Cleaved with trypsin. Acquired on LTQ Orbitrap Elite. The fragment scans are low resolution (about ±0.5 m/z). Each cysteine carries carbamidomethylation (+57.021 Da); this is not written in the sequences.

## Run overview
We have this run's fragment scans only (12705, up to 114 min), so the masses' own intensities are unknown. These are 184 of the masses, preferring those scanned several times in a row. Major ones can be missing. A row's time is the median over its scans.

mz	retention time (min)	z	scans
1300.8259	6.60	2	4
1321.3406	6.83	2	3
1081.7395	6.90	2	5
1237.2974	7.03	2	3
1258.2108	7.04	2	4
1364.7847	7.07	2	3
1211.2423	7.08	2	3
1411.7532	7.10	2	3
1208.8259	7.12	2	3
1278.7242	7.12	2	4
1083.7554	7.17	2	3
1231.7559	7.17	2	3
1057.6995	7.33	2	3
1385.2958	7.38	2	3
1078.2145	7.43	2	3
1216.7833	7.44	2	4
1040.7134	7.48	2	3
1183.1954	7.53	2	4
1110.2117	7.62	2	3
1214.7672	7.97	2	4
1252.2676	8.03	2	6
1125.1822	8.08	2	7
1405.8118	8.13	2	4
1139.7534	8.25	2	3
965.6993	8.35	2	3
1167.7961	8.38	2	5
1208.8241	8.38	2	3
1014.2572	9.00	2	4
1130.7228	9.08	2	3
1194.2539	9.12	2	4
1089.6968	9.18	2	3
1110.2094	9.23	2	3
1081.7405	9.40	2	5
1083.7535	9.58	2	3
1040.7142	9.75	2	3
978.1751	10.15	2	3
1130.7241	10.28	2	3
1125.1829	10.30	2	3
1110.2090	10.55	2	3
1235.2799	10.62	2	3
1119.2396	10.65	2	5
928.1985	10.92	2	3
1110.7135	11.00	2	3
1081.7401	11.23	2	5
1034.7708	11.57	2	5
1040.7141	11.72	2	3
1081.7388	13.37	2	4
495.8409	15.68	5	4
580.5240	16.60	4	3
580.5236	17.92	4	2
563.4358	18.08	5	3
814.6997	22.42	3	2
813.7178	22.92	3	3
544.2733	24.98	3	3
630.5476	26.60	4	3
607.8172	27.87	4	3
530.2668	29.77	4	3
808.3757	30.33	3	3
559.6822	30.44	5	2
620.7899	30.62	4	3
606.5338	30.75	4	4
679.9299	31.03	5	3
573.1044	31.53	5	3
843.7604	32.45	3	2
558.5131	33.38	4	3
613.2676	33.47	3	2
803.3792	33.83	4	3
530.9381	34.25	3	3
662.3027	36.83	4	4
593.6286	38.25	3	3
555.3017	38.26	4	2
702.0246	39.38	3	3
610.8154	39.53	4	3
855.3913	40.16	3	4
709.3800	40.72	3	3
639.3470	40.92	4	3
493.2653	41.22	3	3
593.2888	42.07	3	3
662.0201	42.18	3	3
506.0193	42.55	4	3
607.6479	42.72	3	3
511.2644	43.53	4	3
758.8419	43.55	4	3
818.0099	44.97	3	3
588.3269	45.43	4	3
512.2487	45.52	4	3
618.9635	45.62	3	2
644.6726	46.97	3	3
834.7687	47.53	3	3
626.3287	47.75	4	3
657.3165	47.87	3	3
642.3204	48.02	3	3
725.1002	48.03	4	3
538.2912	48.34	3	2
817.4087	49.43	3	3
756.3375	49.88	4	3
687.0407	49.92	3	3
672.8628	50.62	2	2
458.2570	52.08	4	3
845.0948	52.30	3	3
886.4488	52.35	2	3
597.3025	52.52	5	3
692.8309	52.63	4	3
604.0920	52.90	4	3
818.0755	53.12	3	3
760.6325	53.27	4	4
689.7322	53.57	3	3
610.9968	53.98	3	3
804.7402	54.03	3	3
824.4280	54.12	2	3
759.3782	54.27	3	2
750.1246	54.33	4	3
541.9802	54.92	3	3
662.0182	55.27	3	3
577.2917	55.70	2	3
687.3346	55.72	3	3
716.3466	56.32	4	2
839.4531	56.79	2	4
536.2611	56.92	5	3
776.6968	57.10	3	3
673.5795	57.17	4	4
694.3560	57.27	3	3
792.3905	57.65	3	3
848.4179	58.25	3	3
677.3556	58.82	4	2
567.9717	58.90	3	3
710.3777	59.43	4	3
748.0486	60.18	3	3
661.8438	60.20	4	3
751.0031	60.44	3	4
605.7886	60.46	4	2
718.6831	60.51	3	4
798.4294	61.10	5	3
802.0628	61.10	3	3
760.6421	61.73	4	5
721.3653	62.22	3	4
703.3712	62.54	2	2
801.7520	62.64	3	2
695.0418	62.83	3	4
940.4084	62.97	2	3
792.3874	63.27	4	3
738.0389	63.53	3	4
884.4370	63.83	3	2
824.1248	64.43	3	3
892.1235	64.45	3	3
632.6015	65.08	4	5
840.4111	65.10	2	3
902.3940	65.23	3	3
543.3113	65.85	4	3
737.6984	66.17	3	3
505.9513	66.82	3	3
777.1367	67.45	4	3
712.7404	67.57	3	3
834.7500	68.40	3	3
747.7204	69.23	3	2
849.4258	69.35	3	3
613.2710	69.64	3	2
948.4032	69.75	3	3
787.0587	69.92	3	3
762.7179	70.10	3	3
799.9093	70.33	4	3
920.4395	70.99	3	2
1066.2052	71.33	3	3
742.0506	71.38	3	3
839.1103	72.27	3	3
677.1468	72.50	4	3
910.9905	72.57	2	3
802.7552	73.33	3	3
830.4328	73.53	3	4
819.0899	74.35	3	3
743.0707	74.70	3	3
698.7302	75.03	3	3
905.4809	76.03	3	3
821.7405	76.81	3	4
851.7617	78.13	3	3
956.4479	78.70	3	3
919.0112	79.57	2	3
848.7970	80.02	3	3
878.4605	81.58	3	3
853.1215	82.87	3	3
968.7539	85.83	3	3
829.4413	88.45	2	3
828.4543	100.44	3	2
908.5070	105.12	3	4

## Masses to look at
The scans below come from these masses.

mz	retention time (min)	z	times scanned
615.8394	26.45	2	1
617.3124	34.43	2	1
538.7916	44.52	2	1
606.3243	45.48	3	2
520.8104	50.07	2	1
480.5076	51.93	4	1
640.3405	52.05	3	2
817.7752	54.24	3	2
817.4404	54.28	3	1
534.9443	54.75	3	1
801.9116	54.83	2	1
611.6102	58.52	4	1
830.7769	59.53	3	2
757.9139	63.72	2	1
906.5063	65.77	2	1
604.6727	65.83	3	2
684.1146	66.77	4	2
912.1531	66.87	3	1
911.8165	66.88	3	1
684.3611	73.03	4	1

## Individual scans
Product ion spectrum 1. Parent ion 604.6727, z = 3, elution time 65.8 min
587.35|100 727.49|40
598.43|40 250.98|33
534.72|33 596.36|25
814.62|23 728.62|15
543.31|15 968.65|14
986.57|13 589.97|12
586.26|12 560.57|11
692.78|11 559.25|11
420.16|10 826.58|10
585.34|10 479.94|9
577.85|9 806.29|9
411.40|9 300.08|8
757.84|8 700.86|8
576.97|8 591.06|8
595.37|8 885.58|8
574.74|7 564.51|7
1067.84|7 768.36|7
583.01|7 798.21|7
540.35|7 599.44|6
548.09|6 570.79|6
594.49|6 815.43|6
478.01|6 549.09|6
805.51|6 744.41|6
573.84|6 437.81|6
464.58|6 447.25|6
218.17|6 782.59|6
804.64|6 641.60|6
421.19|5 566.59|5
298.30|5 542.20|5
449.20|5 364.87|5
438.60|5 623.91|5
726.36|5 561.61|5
Matched peaks: y2 at 218.17 | b3 at 298.30 | b4 at 411.40 | y9(2+) at 464.58 | b10-H2O(2+) at 534.72 | b5 at 540.35 | b10(2+) at 543.31 | y11(2+) at 586.26 | y6 at 598.43 | y6+i at 599.44 | y7 at 727.49 | y7+i at 728.62 | y14(2+) at 757.84 | y15(2+) at 814.62 | y8 at 826.58 | b8 at 885.58 | b9-H2O at 968.65 | b9 at 986.57
Assignment: AILIETDETVEPLAVAK - 99%

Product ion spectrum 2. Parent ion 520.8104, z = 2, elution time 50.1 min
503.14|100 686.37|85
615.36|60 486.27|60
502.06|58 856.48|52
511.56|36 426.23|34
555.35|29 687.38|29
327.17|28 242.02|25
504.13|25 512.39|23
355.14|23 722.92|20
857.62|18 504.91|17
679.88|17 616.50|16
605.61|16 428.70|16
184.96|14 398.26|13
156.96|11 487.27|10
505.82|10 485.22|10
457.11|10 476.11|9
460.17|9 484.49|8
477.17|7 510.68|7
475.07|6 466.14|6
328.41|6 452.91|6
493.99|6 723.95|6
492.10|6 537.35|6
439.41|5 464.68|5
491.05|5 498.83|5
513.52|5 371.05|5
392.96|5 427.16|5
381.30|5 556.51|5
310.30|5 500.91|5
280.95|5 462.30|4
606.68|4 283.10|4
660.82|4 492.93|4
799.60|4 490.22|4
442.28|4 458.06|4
Matched peaks: a2 or y1-H2O at 156.96 | b2 at 184.96 | b3 at 242.02 | a4 at 327.17 | b4 at 355.14 | a5 at 398.26 | b5 at 426.23 | b5+i at 427.16 | y8(2+) at 428.70 | y9(2+) at 485.22 | y4 at 486.27 | y4+i at 487.27 | precursor-H2O(2+) at 511.56 | b6-H2O at 537.35 | b6 at 555.35 | b6+i at 556.51 | y5 at 615.36 | y5+i at 616.50 | y6 at 686.37 | y6+i at 687.38 | y8 at 856.48 | y8+i at 857.62
Assignment: ALGLAEPLTR - 99%

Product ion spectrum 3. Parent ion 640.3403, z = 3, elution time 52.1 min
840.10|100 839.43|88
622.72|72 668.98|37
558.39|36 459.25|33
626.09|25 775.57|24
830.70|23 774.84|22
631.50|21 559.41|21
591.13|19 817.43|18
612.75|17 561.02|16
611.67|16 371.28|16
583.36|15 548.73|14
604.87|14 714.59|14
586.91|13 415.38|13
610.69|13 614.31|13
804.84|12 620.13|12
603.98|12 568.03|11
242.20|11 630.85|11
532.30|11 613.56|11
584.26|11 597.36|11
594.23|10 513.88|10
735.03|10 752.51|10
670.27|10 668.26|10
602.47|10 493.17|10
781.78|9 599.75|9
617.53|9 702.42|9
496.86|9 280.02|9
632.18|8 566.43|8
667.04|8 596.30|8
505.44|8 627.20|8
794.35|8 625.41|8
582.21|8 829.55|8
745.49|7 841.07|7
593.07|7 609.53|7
Matched peaks: b2 at 242.20 | b3 at 371.28 | y3 at 459.25 | y8(2+) at 496.86 | y9(2+) at 532.30 | y4 at 558.39 | y10(2+) at 561.02 | b5-NH3 at 566.43 | b5 at 583.36 | y11(2+) at 625.41 | y12(2+) at 668.98 | y6 at 714.59 | y7 at 829.55 | y15(2+) at 839.43
Assignment: IKELVSEGAYDGVVFHR - 99%

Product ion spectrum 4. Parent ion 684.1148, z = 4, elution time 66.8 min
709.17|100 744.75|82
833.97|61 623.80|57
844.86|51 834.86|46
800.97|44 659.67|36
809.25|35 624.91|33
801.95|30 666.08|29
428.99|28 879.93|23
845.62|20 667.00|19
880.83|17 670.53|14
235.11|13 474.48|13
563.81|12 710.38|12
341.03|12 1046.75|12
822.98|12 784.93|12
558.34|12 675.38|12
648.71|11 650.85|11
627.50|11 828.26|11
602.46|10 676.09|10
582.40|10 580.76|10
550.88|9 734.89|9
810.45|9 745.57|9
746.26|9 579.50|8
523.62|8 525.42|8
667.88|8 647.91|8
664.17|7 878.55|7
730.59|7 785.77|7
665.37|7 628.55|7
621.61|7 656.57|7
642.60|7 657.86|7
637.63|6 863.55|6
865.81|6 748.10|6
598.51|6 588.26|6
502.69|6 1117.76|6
Matched peaks: b2 at 235.11 | y10(2+) at 580.76 | y5 or b6-H2O at 602.46 | b12(2+) or y11(2+) at 623.80 | b13(2+) at 659.67 | y13(2+) at 709.17 | y14(2+) or b15(2+) at 744.75 | y23(3+) at 800.97 | y15(2+) at 809.25 | y24(3+) at 833.97 | y16(2+) or y7 at 844.86 | b10 at 1046.75 | b11 at 1117.76
Assignment: AYVDNGNKLAAEAGLSDLSLEEVVKK - 99%

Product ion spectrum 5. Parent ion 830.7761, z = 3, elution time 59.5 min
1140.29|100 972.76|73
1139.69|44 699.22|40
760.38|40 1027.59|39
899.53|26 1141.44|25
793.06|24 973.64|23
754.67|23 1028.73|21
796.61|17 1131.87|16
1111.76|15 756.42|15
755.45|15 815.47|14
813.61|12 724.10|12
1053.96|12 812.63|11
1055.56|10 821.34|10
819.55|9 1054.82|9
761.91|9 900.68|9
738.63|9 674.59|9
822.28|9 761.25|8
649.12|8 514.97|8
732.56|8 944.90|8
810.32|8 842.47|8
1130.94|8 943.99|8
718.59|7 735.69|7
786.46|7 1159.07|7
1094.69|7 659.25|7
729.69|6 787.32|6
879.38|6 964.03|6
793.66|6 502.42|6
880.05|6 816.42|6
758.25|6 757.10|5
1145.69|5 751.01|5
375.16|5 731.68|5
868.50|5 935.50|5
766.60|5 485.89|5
Matched peaks: y9(2+) at 485.89 | y13(2+) at 699.22 | b13(2+) at 732.56 | y14(2+) at 756.42 | y21(3+) at 760.38 | b15(2+) at 796.61 | b8-NH3 at 815.47 | b8-NH3+i at 816.42 | y7 at 842.47 | b17(2+) at 868.50 | y8 at 899.53 | y8+i at 900.68 | y17(2+) at 943.99 | y18(2+) at 972.76 | y10 at 1027.59 | y10+i at 1028.73 | y19(2+) at 1053.96 | y21(2+) at 1139.69
Assignment: LVGNYGEVFDRNVGAGSPLKIER - 99%

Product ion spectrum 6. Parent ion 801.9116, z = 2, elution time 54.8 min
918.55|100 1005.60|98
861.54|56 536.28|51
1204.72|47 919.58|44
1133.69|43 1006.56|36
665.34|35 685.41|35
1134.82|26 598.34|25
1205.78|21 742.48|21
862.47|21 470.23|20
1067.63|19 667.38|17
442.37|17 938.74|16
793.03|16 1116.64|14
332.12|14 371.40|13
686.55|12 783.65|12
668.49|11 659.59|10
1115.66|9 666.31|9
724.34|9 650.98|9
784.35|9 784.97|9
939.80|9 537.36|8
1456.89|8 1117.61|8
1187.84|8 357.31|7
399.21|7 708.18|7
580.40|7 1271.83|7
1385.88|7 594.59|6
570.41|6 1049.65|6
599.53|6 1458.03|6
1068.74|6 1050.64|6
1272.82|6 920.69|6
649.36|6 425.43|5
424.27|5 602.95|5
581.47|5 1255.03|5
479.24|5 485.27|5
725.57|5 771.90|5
Matched peaks: a4 at 371.40 | b4 at 399.21 | a5 at 442.37 | b5 at 470.23 | y4 at 479.24 | y5 at 536.28 | y5+i at 537.36 | a6 at 570.41 | b6-H2O at 580.40 | b6 at 598.34 | b6+i at 599.53 | y12(2+) at 602.95 | y13(2+) at 659.59 | y6 at 665.34 | y6+i at 666.31 | b7-H2O at 667.38 | b7 at 685.41 | b7+i at 686.55 | b8 at 742.48 | precursor-H2O(2+) at 793.03 | y8 at 861.54 | y8+i at 862.47 | y9 at 918.55 | y9+i at 919.58 | y10 at 1005.60 | y10+i at 1006.56 | b11-H2O at 1049.65 | b11 at 1067.63 | b11+i at 1068.74 | y11-H2O at 1115.66 | y11-NH3 at 1116.64 | y11-NH3+i at 1117.61 | y11 at 1133.69 | y11+i at 1134.82 | y12 at 1204.72 | y12+i at 1205.78 | b13 at 1271.83 | b13+i at 1272.82 | b14 at 1385.88 | b15 at 1456.89 | b15+i at 1458.03
Assignment: GLDIAQSGPVEGFNAK - 99%

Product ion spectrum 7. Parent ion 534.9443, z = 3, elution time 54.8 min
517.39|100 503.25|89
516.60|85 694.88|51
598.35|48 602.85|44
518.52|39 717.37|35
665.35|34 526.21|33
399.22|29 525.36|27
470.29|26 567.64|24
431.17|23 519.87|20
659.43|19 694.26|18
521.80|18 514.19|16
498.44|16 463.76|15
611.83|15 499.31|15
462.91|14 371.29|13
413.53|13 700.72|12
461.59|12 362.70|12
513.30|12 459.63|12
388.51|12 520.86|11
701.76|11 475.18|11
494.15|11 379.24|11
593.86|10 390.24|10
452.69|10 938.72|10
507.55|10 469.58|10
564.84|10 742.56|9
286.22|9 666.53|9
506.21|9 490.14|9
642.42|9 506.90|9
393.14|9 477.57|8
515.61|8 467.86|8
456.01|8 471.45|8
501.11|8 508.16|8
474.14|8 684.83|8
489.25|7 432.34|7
The same neutral mass as scan 6, in a different charge state and at about the same time. Shared peaks include scan 6's b4, b5, b6, y6, y12(2+) and y13(2+).
Matched peaks: b3 at 286.22 | b4 at 399.22 | y8(2+) at 431.17 | b5 at 470.29 | b5+i at 471.45 | y10(2+) at 503.25 | y11(2+) at 567.64 | b6 at 598.35 | y12(2+) at 602.85 | y13(2+) at 659.43 | y6 at 665.35 | y6+i at 666.53
Assignment: GLDIAQSGPVEGFNAK - 90%

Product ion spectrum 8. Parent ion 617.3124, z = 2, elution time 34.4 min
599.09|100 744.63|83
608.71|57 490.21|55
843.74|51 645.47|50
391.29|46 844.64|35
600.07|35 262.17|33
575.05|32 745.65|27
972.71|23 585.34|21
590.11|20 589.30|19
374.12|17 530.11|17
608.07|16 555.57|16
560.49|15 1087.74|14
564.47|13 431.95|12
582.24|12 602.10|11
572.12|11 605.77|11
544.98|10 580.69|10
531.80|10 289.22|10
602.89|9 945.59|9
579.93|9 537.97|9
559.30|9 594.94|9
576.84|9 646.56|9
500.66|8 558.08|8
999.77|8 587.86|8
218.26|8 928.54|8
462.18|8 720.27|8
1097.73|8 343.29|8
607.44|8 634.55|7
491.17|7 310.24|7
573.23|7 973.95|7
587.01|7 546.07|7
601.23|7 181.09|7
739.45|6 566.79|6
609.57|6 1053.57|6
Matched peaks: y2 at 218.26 | b2 at 262.17 | y3 at 289.22 | b3-NH3 at 374.12 | b3 at 391.29 | b4 at 490.21 | b4+i at 491.17 | b5 at 589.30 | precursor-H2O(2+) at 608.71 | y6 at 645.47 | y6+i at 646.56 | y7 at 744.63 | y7+i at 745.65 | y8 at 843.74 | y8+i at 844.64 | b8-NH3 at 928.54 | b8 at 945.59 | y9 at 972.71 | b10 at 1087.74
Assignment: M[Oxidation]NEVVDQIAAK - 99%

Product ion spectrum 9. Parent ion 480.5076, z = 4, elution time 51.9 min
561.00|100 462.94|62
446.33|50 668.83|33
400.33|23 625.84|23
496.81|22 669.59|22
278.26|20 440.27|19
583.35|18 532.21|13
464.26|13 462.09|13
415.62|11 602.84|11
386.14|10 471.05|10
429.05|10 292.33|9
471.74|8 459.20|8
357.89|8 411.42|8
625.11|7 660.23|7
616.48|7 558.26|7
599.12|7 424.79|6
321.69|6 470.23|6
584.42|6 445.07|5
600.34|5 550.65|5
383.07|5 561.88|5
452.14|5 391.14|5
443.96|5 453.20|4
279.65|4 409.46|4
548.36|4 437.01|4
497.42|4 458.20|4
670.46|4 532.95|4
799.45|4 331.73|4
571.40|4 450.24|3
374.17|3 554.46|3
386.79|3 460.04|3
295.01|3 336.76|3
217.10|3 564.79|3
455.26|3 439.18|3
Same neutral mass as scan 3, in a different charge state and at about the same time. The peaks in common include that scan's b5, y3, y4, y8(2+), y9(2+), y10(2+) and y12(2+).
Matched peaks: b5(2+) at 292.33 | b7(2+) at 400.33 | b8(2+) at 429.05 | y12(3+) at 446.33 | y3 at 459.20 | b9(2+) at 464.26 | y8(2+) at 496.81 | y9(2+) at 532.21 | y4 at 558.26 | y10(2+) at 561.00 | b5 at 583.35 | b5+i at 584.42 | y16(3+) at 602.84 | y12(2+) at 668.83 | b7 at 799.45
Assignment: IKELVSEGAYDGVVFHR - 99%

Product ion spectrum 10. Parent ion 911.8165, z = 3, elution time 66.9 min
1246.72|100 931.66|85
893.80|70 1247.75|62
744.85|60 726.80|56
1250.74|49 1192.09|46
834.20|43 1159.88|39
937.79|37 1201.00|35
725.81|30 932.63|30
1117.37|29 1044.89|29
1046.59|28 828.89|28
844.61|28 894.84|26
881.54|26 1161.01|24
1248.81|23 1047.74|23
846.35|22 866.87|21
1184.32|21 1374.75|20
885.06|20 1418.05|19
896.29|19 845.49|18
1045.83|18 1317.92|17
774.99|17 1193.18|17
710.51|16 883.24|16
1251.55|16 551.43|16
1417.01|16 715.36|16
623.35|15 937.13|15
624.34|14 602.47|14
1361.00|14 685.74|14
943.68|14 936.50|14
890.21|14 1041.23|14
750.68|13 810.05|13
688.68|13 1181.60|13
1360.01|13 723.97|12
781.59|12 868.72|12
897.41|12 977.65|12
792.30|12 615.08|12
Matched peaks: y5 at 602.47 | y14(2+) or b15(2+) at 744.85 | y24(3+) at 834.20 | y7 at 844.61 | y8 at 931.66 | y8+i at 932.63 | y18(2+) or b19-H2O(2+) at 936.50 | b10 at 1046.59 | b10+i at 1047.74 | y10 at 1159.88 | y10+i at 1161.01 | y23(2+) at 1201.00 | b12 or y11 at 1246.72 | y12 at 1360.01 | b14 at 1374.75 | y13 at 1417.01
Assignment: AYVDNGNKLAAEAGLSDLSLEEVVKK - 99%

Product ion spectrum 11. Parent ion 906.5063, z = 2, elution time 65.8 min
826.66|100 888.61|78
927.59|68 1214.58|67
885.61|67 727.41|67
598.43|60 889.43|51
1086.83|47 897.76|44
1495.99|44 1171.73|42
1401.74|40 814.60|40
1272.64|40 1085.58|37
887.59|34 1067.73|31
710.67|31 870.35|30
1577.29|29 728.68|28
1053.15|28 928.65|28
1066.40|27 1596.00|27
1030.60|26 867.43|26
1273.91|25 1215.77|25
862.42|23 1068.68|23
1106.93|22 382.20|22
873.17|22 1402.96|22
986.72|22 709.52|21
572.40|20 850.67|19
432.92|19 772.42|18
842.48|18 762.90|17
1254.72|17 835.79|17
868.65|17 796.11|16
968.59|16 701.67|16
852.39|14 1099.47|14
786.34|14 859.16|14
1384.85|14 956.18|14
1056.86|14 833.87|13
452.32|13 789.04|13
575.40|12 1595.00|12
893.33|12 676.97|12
Same neutral mass as scan 1, in a different charge state and at about the same time. Shared peaks include that scan's b8, b9, y6, y7, y8 and y15(2+).
Matched peaks: y6 at 598.43 | y13(2+) at 701.67 | y7-H2O at 709.52 | y7 at 727.41 | y15(2+) at 814.60 | y8 at 826.66 | b8-H2O at 867.43 | b8 at 885.61 | precursor-H2O(2+) at 897.76 | y9 at 927.59 | y9+i at 928.65 | b9-H2O at 968.59 | b9 at 986.72 | y10 at 1056.86 | b10 at 1085.58 | y11 at 1171.73 | b11 at 1214.58 | b11+i at 1215.77 | y12-H2O at 1254.72 | y12 at 1272.64 | y13 at 1401.74 | b14 at 1495.99 | b15 at 1595.00
Assignment: AILIETDETVEPLAVAK - 99%

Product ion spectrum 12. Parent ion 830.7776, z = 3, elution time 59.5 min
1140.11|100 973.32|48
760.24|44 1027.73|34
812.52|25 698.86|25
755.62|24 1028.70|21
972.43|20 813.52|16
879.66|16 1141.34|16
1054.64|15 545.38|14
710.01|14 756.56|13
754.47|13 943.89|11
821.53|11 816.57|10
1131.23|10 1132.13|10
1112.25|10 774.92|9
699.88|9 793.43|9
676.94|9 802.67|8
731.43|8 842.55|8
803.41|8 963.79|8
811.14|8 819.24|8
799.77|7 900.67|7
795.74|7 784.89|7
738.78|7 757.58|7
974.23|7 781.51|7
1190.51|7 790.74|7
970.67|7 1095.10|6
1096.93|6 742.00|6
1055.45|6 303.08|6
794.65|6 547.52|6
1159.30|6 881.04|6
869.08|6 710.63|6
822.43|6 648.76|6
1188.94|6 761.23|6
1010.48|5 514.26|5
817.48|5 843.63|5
The same precursor as scan 5 and at about the same time. The peaks in common include scan 5's y7, y10, y13(2+), y18(2+) and y21(3+).
Matched peaks: y4 at 545.38 | b5 at 547.52 | y13(2+) at 698.86 | y6 at 755.62 | y21(3+) at 760.24 | y22(3+) at 793.43 | y7 at 842.55 | y7+i at 843.63 | y16(2+) at 879.66 | y9 at 970.67 | y18(2+) at 972.43 | y10 at 1027.73 | y10+i at 1028.70
Assignment: LVGNYGEVFDRNVGAGSPLKIER - 99%

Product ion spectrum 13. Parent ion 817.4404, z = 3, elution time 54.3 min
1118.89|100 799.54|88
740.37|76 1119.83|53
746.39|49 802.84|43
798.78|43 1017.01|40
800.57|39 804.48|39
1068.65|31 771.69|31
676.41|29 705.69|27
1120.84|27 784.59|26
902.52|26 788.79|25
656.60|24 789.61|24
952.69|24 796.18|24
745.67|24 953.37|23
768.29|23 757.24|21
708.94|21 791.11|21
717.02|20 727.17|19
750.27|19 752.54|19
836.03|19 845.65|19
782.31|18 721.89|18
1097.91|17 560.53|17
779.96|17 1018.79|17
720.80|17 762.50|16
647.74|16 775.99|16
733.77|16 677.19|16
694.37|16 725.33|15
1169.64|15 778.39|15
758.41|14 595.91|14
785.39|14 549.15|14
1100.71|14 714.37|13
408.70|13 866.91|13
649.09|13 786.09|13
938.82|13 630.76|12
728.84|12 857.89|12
Matched peaks: y9(2+) at 560.53 | b12(2+) at 630.76 | y6 at 746.39 | y14(2+) at 802.84 | y15(2+) at 866.91 | y16(2+) at 902.52 | y17(2+) at 953.37 | y20(2+) at 1118.89
Assignment: LTTTETAETLKAAPEFKTLEQK - 90%

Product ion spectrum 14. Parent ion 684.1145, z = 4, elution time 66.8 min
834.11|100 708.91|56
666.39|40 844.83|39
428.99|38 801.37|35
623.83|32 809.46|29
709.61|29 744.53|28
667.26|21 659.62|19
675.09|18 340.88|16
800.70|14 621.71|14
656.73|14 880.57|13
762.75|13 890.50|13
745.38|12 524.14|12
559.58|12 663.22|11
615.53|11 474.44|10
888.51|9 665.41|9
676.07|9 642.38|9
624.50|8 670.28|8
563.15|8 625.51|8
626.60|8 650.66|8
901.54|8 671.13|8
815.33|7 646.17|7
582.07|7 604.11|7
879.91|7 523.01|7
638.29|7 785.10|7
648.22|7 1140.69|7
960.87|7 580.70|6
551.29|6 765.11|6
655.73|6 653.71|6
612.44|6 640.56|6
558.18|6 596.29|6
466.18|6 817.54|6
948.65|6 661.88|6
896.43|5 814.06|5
Same precursor as scan 4 and at about the same time. Shared peaks include that scan's b13(2+), y13(2+) and y24(3+).
Matched peaks: y9(2+) at 523.01 | b10(2+) at 524.14 | b11(2+) at 559.58 | b5 at 563.15 | b12(2+) or y11(2+) at 623.83 | b13(2+) at 659.62 | y13(2+) at 708.91 | b15(2+) or y14(2+) at 744.53 | y22(3+) at 762.75 | y24(3+) at 834.11 | y16(2+) at 844.83 | y17(2+) at 879.91 | y25(3+) at 888.51
Assignment: AYVDNGNKLAAEAGLSDLSLEEVVKK - 99%

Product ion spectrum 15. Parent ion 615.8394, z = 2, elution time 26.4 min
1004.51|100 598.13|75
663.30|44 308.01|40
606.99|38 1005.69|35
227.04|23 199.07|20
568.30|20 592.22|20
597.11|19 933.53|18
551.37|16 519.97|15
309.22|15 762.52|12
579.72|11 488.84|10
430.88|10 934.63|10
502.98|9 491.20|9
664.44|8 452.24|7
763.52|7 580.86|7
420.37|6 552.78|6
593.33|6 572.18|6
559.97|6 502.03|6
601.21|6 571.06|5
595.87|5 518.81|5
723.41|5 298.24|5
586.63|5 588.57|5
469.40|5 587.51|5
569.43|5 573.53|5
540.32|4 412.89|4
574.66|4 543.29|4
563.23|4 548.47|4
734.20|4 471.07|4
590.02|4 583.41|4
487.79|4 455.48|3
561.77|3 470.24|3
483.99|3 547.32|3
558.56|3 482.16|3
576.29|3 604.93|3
Matched peaks: a2 at 199.07 | b2 at 227.04 | b3 at 298.24 | b5-NH3 at 452.24 | y5 at 491.20 | y11(2+) at 502.98 | a6 at 540.32 | b6-NH3 at 551.37 | b6 at 568.30 | b6+i at 569.43 | y6 at 592.22 | y6+i at 593.33 | precursor-H2O(2+) at 606.99 | y7 at 663.30 | y7+i at 664.44 | b8-NH3 at 723.41 | y8 at 762.52 | y8+i at 763.52 | y10 at 933.53 | y10+i at 934.63 | y11 at 1004.51 | y11+i at 1005.69
Assignment: IIAGNVATADGTK - 99%

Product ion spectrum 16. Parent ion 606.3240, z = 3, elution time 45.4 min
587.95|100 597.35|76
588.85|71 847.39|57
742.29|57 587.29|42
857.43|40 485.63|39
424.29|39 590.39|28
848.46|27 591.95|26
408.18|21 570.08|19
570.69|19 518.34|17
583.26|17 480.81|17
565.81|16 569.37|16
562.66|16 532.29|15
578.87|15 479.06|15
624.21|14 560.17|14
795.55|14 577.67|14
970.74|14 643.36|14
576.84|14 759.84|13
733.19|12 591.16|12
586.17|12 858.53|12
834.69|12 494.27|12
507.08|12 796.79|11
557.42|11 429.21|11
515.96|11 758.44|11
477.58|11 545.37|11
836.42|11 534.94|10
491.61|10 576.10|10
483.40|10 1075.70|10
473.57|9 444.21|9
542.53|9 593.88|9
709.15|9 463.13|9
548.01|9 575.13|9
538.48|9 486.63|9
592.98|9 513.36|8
Matched peaks: y7(2+) at 424.29 | b8(2+) at 429.21 | b4 at 444.21 | y8(2+) at 480.81 | b9(2+) at 485.63 | y4 at 494.27 | y9(2+) at 538.48 | y10(2+) at 587.95 | b6 at 643.36 | b7 at 742.29 | y7 at 847.39 | y7+i at 848.46 | b8 at 857.43 | b8+i at 858.53
Assignment: RSVTAQVDLPQQEFAK - 90%

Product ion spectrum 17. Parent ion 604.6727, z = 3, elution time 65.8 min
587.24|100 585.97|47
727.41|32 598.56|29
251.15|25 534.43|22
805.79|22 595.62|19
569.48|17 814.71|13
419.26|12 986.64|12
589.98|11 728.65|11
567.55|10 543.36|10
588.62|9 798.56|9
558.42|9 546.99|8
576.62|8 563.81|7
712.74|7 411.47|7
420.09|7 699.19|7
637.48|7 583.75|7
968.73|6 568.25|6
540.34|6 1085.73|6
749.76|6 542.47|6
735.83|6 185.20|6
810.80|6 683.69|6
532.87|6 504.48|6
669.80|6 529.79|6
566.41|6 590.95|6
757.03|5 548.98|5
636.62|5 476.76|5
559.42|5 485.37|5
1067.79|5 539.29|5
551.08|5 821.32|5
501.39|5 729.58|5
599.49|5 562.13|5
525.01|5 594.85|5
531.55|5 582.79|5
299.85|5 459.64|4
The same precursor as scan 1 and at about the same time. The peaks in common include scan 1's b4, b5, b9, b10(2+), y6, y7, y11(2+) and y15(2+).
Matched peaks: b2 at 185.20 | y5(2+) at 251.15 | b4 at 411.47 | y5 at 501.39 | b10-H2O(2+) at 534.43 | b5 at 540.34 | b10(2+) at 543.36 | y11(2+) at 585.97 | y6 at 598.56 | y6+i at 599.49 | y7 at 727.41 | y15-H2O(2+) at 805.79 | y15(2+) at 814.71 | b9 at 986.64 | b10 at 1085.73
Assignment: AILIETDETVEPLAVAK - 99%

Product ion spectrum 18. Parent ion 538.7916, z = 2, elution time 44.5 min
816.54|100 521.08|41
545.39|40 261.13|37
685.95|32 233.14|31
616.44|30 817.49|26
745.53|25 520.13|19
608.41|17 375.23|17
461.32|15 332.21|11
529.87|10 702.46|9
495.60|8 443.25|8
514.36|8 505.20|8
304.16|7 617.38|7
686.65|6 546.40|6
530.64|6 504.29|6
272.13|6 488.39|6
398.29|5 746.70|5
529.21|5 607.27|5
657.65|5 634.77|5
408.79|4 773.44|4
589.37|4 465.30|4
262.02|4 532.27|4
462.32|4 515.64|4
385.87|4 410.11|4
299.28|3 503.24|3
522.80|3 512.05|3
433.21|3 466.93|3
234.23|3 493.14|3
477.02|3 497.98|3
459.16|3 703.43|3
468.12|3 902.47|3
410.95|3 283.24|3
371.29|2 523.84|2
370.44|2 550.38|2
Matched peaks: a2 at 233.14 | b2 at 261.13 | b3 at 332.21 | y3 at 375.23 | b4-H2O at 443.25 | b4 at 461.32 | b4+i at 462.32 | y4 at 488.39 | b5-H2O at 514.36 | precursor-H2O(2+) at 529.87 | b5 at 532.27 | y5 at 545.39 | y5+i at 546.40 | b6 at 589.37 | y6 at 616.44 | y6+i at 617.38 | b7 at 702.46 | b7+i at 703.43 | y7 at 745.53 | y7+i at 746.70 | b8 at 773.44 | y8 at 816.54 | y8+i at 817.49 | b9 at 902.47
Assignment: FLAEAGLAER - 99%

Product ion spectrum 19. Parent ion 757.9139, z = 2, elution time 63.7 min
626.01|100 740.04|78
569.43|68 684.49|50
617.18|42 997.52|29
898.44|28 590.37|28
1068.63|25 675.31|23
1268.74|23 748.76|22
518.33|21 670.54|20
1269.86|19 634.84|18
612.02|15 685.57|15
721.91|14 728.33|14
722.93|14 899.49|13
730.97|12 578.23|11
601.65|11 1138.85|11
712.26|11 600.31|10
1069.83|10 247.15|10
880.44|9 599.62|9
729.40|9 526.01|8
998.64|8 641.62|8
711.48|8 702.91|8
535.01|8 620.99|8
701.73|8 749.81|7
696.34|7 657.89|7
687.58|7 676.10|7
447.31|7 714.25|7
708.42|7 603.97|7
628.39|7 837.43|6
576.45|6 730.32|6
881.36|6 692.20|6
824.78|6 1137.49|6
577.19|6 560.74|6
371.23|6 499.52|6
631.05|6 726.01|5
Matched peaks: y2 at 247.15 | y4 at 447.31 | y5 at 518.33 | b13-H2O(2+) at 569.43 | b6 at 600.31 | y6 at 617.18 | b14-H2O(2+) at 626.01 | b14(2+) at 634.84 | b15(2+) or y15-H2O(2+) at 684.49 | b8-NH3 at 711.48 | b8 at 728.33 | precursor-H2O(2+) at 748.76 | b10-H2O at 880.44 | b10 at 898.44 | b10+i at 899.49 | b11 at 997.52 | b11+i at 998.64 | b12 at 1068.63 | b12+i at 1069.83 | b13-H2O at 1137.49 | b14 at 1268.74 | b14+i at 1269.86
Assignment: EGGRTVGAGIVASIVE - 99%

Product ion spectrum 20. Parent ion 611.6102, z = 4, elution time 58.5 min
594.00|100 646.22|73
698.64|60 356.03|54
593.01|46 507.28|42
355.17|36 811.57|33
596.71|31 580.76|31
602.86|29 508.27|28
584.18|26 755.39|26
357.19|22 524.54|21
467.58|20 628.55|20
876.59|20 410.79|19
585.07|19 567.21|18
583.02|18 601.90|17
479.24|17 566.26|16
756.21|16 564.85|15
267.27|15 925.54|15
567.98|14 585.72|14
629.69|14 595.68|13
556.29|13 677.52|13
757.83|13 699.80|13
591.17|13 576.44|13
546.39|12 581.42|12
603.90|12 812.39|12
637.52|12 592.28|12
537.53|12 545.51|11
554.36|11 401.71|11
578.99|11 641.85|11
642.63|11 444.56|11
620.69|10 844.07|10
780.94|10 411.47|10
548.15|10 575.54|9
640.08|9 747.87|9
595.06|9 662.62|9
Matched peaks: b7(2+) at 410.79 | b4 at 507.28 | b10(2+) at 580.76 | y5 or b11-H2O(2+) at 628.55 | b11(2+) at 637.52 | y12(2+) at 698.64 | y14(2+) at 811.57
Assignment: RVNHPSEILNIGQQVKVQIIR with an M+2 precursor - 90%

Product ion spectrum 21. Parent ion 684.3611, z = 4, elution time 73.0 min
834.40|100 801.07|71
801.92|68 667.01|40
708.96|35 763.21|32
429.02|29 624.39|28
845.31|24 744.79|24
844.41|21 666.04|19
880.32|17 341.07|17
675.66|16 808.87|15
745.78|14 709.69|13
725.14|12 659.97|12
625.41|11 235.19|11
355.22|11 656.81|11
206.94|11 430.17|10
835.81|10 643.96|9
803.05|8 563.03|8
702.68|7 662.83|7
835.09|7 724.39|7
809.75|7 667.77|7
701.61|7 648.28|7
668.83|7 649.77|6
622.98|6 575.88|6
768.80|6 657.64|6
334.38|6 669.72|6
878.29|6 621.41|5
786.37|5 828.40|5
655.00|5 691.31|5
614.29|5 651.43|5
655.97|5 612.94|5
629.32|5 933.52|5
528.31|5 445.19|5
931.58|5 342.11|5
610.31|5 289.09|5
Relative to scan 4, this peptide measures about 0.99 Da heavier. Shared peaks include that scan's b2, b13(2+), y13(2+), y15(2+), y23(3+) and y24(3+).
Matched peaks: b2 at 235.19 | b6 at 621.41 | b13(2+) at 659.97 | y13(2+) at 708.96 | b15(2+) or y14(2+) at 744.79 | y22(3+) at 763.21 | y23(3+) at 801.07 | y15(2+) at 808.87 | y24(3+) at 834.40 | y7 or y16(2+) at 844.41 | b8-H2O at 845.31 | y17(2+) at 880.32 | y8 at 931.58
Assignment: AYVDN[Deamidated]GNKLAAEAGLSDLSLEEVVKK - 65% / AYVDNGN[Deamidated]KLAAEAGLSDLSLEEVVKK - 20%
The site of the modification is ambiguous.

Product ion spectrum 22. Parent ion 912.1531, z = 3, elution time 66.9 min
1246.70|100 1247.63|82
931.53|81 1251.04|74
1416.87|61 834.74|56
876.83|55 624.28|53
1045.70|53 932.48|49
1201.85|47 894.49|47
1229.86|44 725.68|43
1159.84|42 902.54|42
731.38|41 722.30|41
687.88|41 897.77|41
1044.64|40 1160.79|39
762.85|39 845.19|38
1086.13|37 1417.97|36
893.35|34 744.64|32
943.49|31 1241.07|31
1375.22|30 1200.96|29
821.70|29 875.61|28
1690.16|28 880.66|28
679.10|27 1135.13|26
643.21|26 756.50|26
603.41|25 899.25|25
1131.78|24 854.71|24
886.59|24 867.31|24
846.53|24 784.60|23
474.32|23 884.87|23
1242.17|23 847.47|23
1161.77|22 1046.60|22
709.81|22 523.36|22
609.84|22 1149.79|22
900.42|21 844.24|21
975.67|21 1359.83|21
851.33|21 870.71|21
Matched peaks: b14-H2O(2+) at 679.10 | b14(2+) at 687.88 | y6 at 731.38 | y14(2+) or b15(2+) at 744.64 | y22(3+) at 762.85 | y8 at 931.53 | y8+i at 932.48 | b9 at 975.67 | y9 at 1044.64 | y21(2+) at 1086.13 | y10 at 1159.84 | y10+i at 1160.79 | y23(2+) at 1200.96 | y11 at 1246.70 | y11+i at 1247.63 | y12 at 1359.83 | y13 at 1416.87 | y13+i at 1417.97
Assignment: AYVDNGNKLAAEAGLSDLSLEEVVKK with an M+1 precursor - 98%

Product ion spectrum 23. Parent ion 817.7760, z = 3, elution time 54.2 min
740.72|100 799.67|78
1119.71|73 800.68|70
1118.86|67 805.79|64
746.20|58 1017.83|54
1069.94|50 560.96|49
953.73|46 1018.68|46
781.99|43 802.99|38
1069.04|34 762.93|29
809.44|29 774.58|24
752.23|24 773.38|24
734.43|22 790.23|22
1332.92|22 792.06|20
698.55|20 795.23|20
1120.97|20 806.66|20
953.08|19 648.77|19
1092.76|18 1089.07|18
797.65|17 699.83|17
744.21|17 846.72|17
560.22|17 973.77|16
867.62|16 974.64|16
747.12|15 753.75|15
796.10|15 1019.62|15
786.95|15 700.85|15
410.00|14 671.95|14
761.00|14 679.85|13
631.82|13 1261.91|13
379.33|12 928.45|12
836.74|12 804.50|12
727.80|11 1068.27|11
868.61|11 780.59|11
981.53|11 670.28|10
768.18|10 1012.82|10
Matched peaks: y11(2+) at 631.82 | y6 or y20(3+) at 746.20 | y13(2+) at 752.23 | y17(2+) at 953.08 | y18(2+) at 1017.83 | y19(2+) at 1068.27 | y20(2+) at 1118.86 | y9 at 1119.71
Assignment: LTTTETAETLKAAPEFKTLEQK with an M+1 precursor - 85%

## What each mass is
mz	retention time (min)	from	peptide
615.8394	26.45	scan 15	IIAGNVATADGTK
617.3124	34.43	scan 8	M[Oxidation]NEVVDQIAAK
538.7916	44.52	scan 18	FLAEAGLAER
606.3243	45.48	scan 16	RSVTAQVDLPQQEFAK
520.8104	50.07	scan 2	ALGLAEPLTR
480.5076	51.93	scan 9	IKELVSEGAYDGVVFHR
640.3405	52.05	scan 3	IKELVSEGAYDGVVFHR
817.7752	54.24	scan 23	LTTTETAETLKAAPEFKTLEQK with an M+1 precursor
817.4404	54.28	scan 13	LTTTETAETLKAAPEFKTLEQK
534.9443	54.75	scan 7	GLDIAQSGPVEGFNAK
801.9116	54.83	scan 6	GLDIAQSGPVEGFNAK
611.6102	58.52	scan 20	RVNHPSEILNIGQQVKVQIIR with an M+2 precursor
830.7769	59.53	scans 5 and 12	LVGNYGEVFDRNVGAGSPLKIER
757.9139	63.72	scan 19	EGGRTVGAGIVASIVE
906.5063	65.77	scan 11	AILIETDETVEPLAVAK
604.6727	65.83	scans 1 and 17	AILIETDETVEPLAVAK
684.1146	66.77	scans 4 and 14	AYVDNGNKLAAEAGLSDLSLEEVVKK
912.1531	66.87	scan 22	AYVDNGNKLAAEAGLSDLSLEEVVKK with an M+1 precursor
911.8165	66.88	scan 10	AYVDNGNKLAAEAGLSDLSLEEVVKK
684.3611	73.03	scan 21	AYVDN[Deamidated]GNKLAAEAGLSDLSLEEVVKK (site uncertain)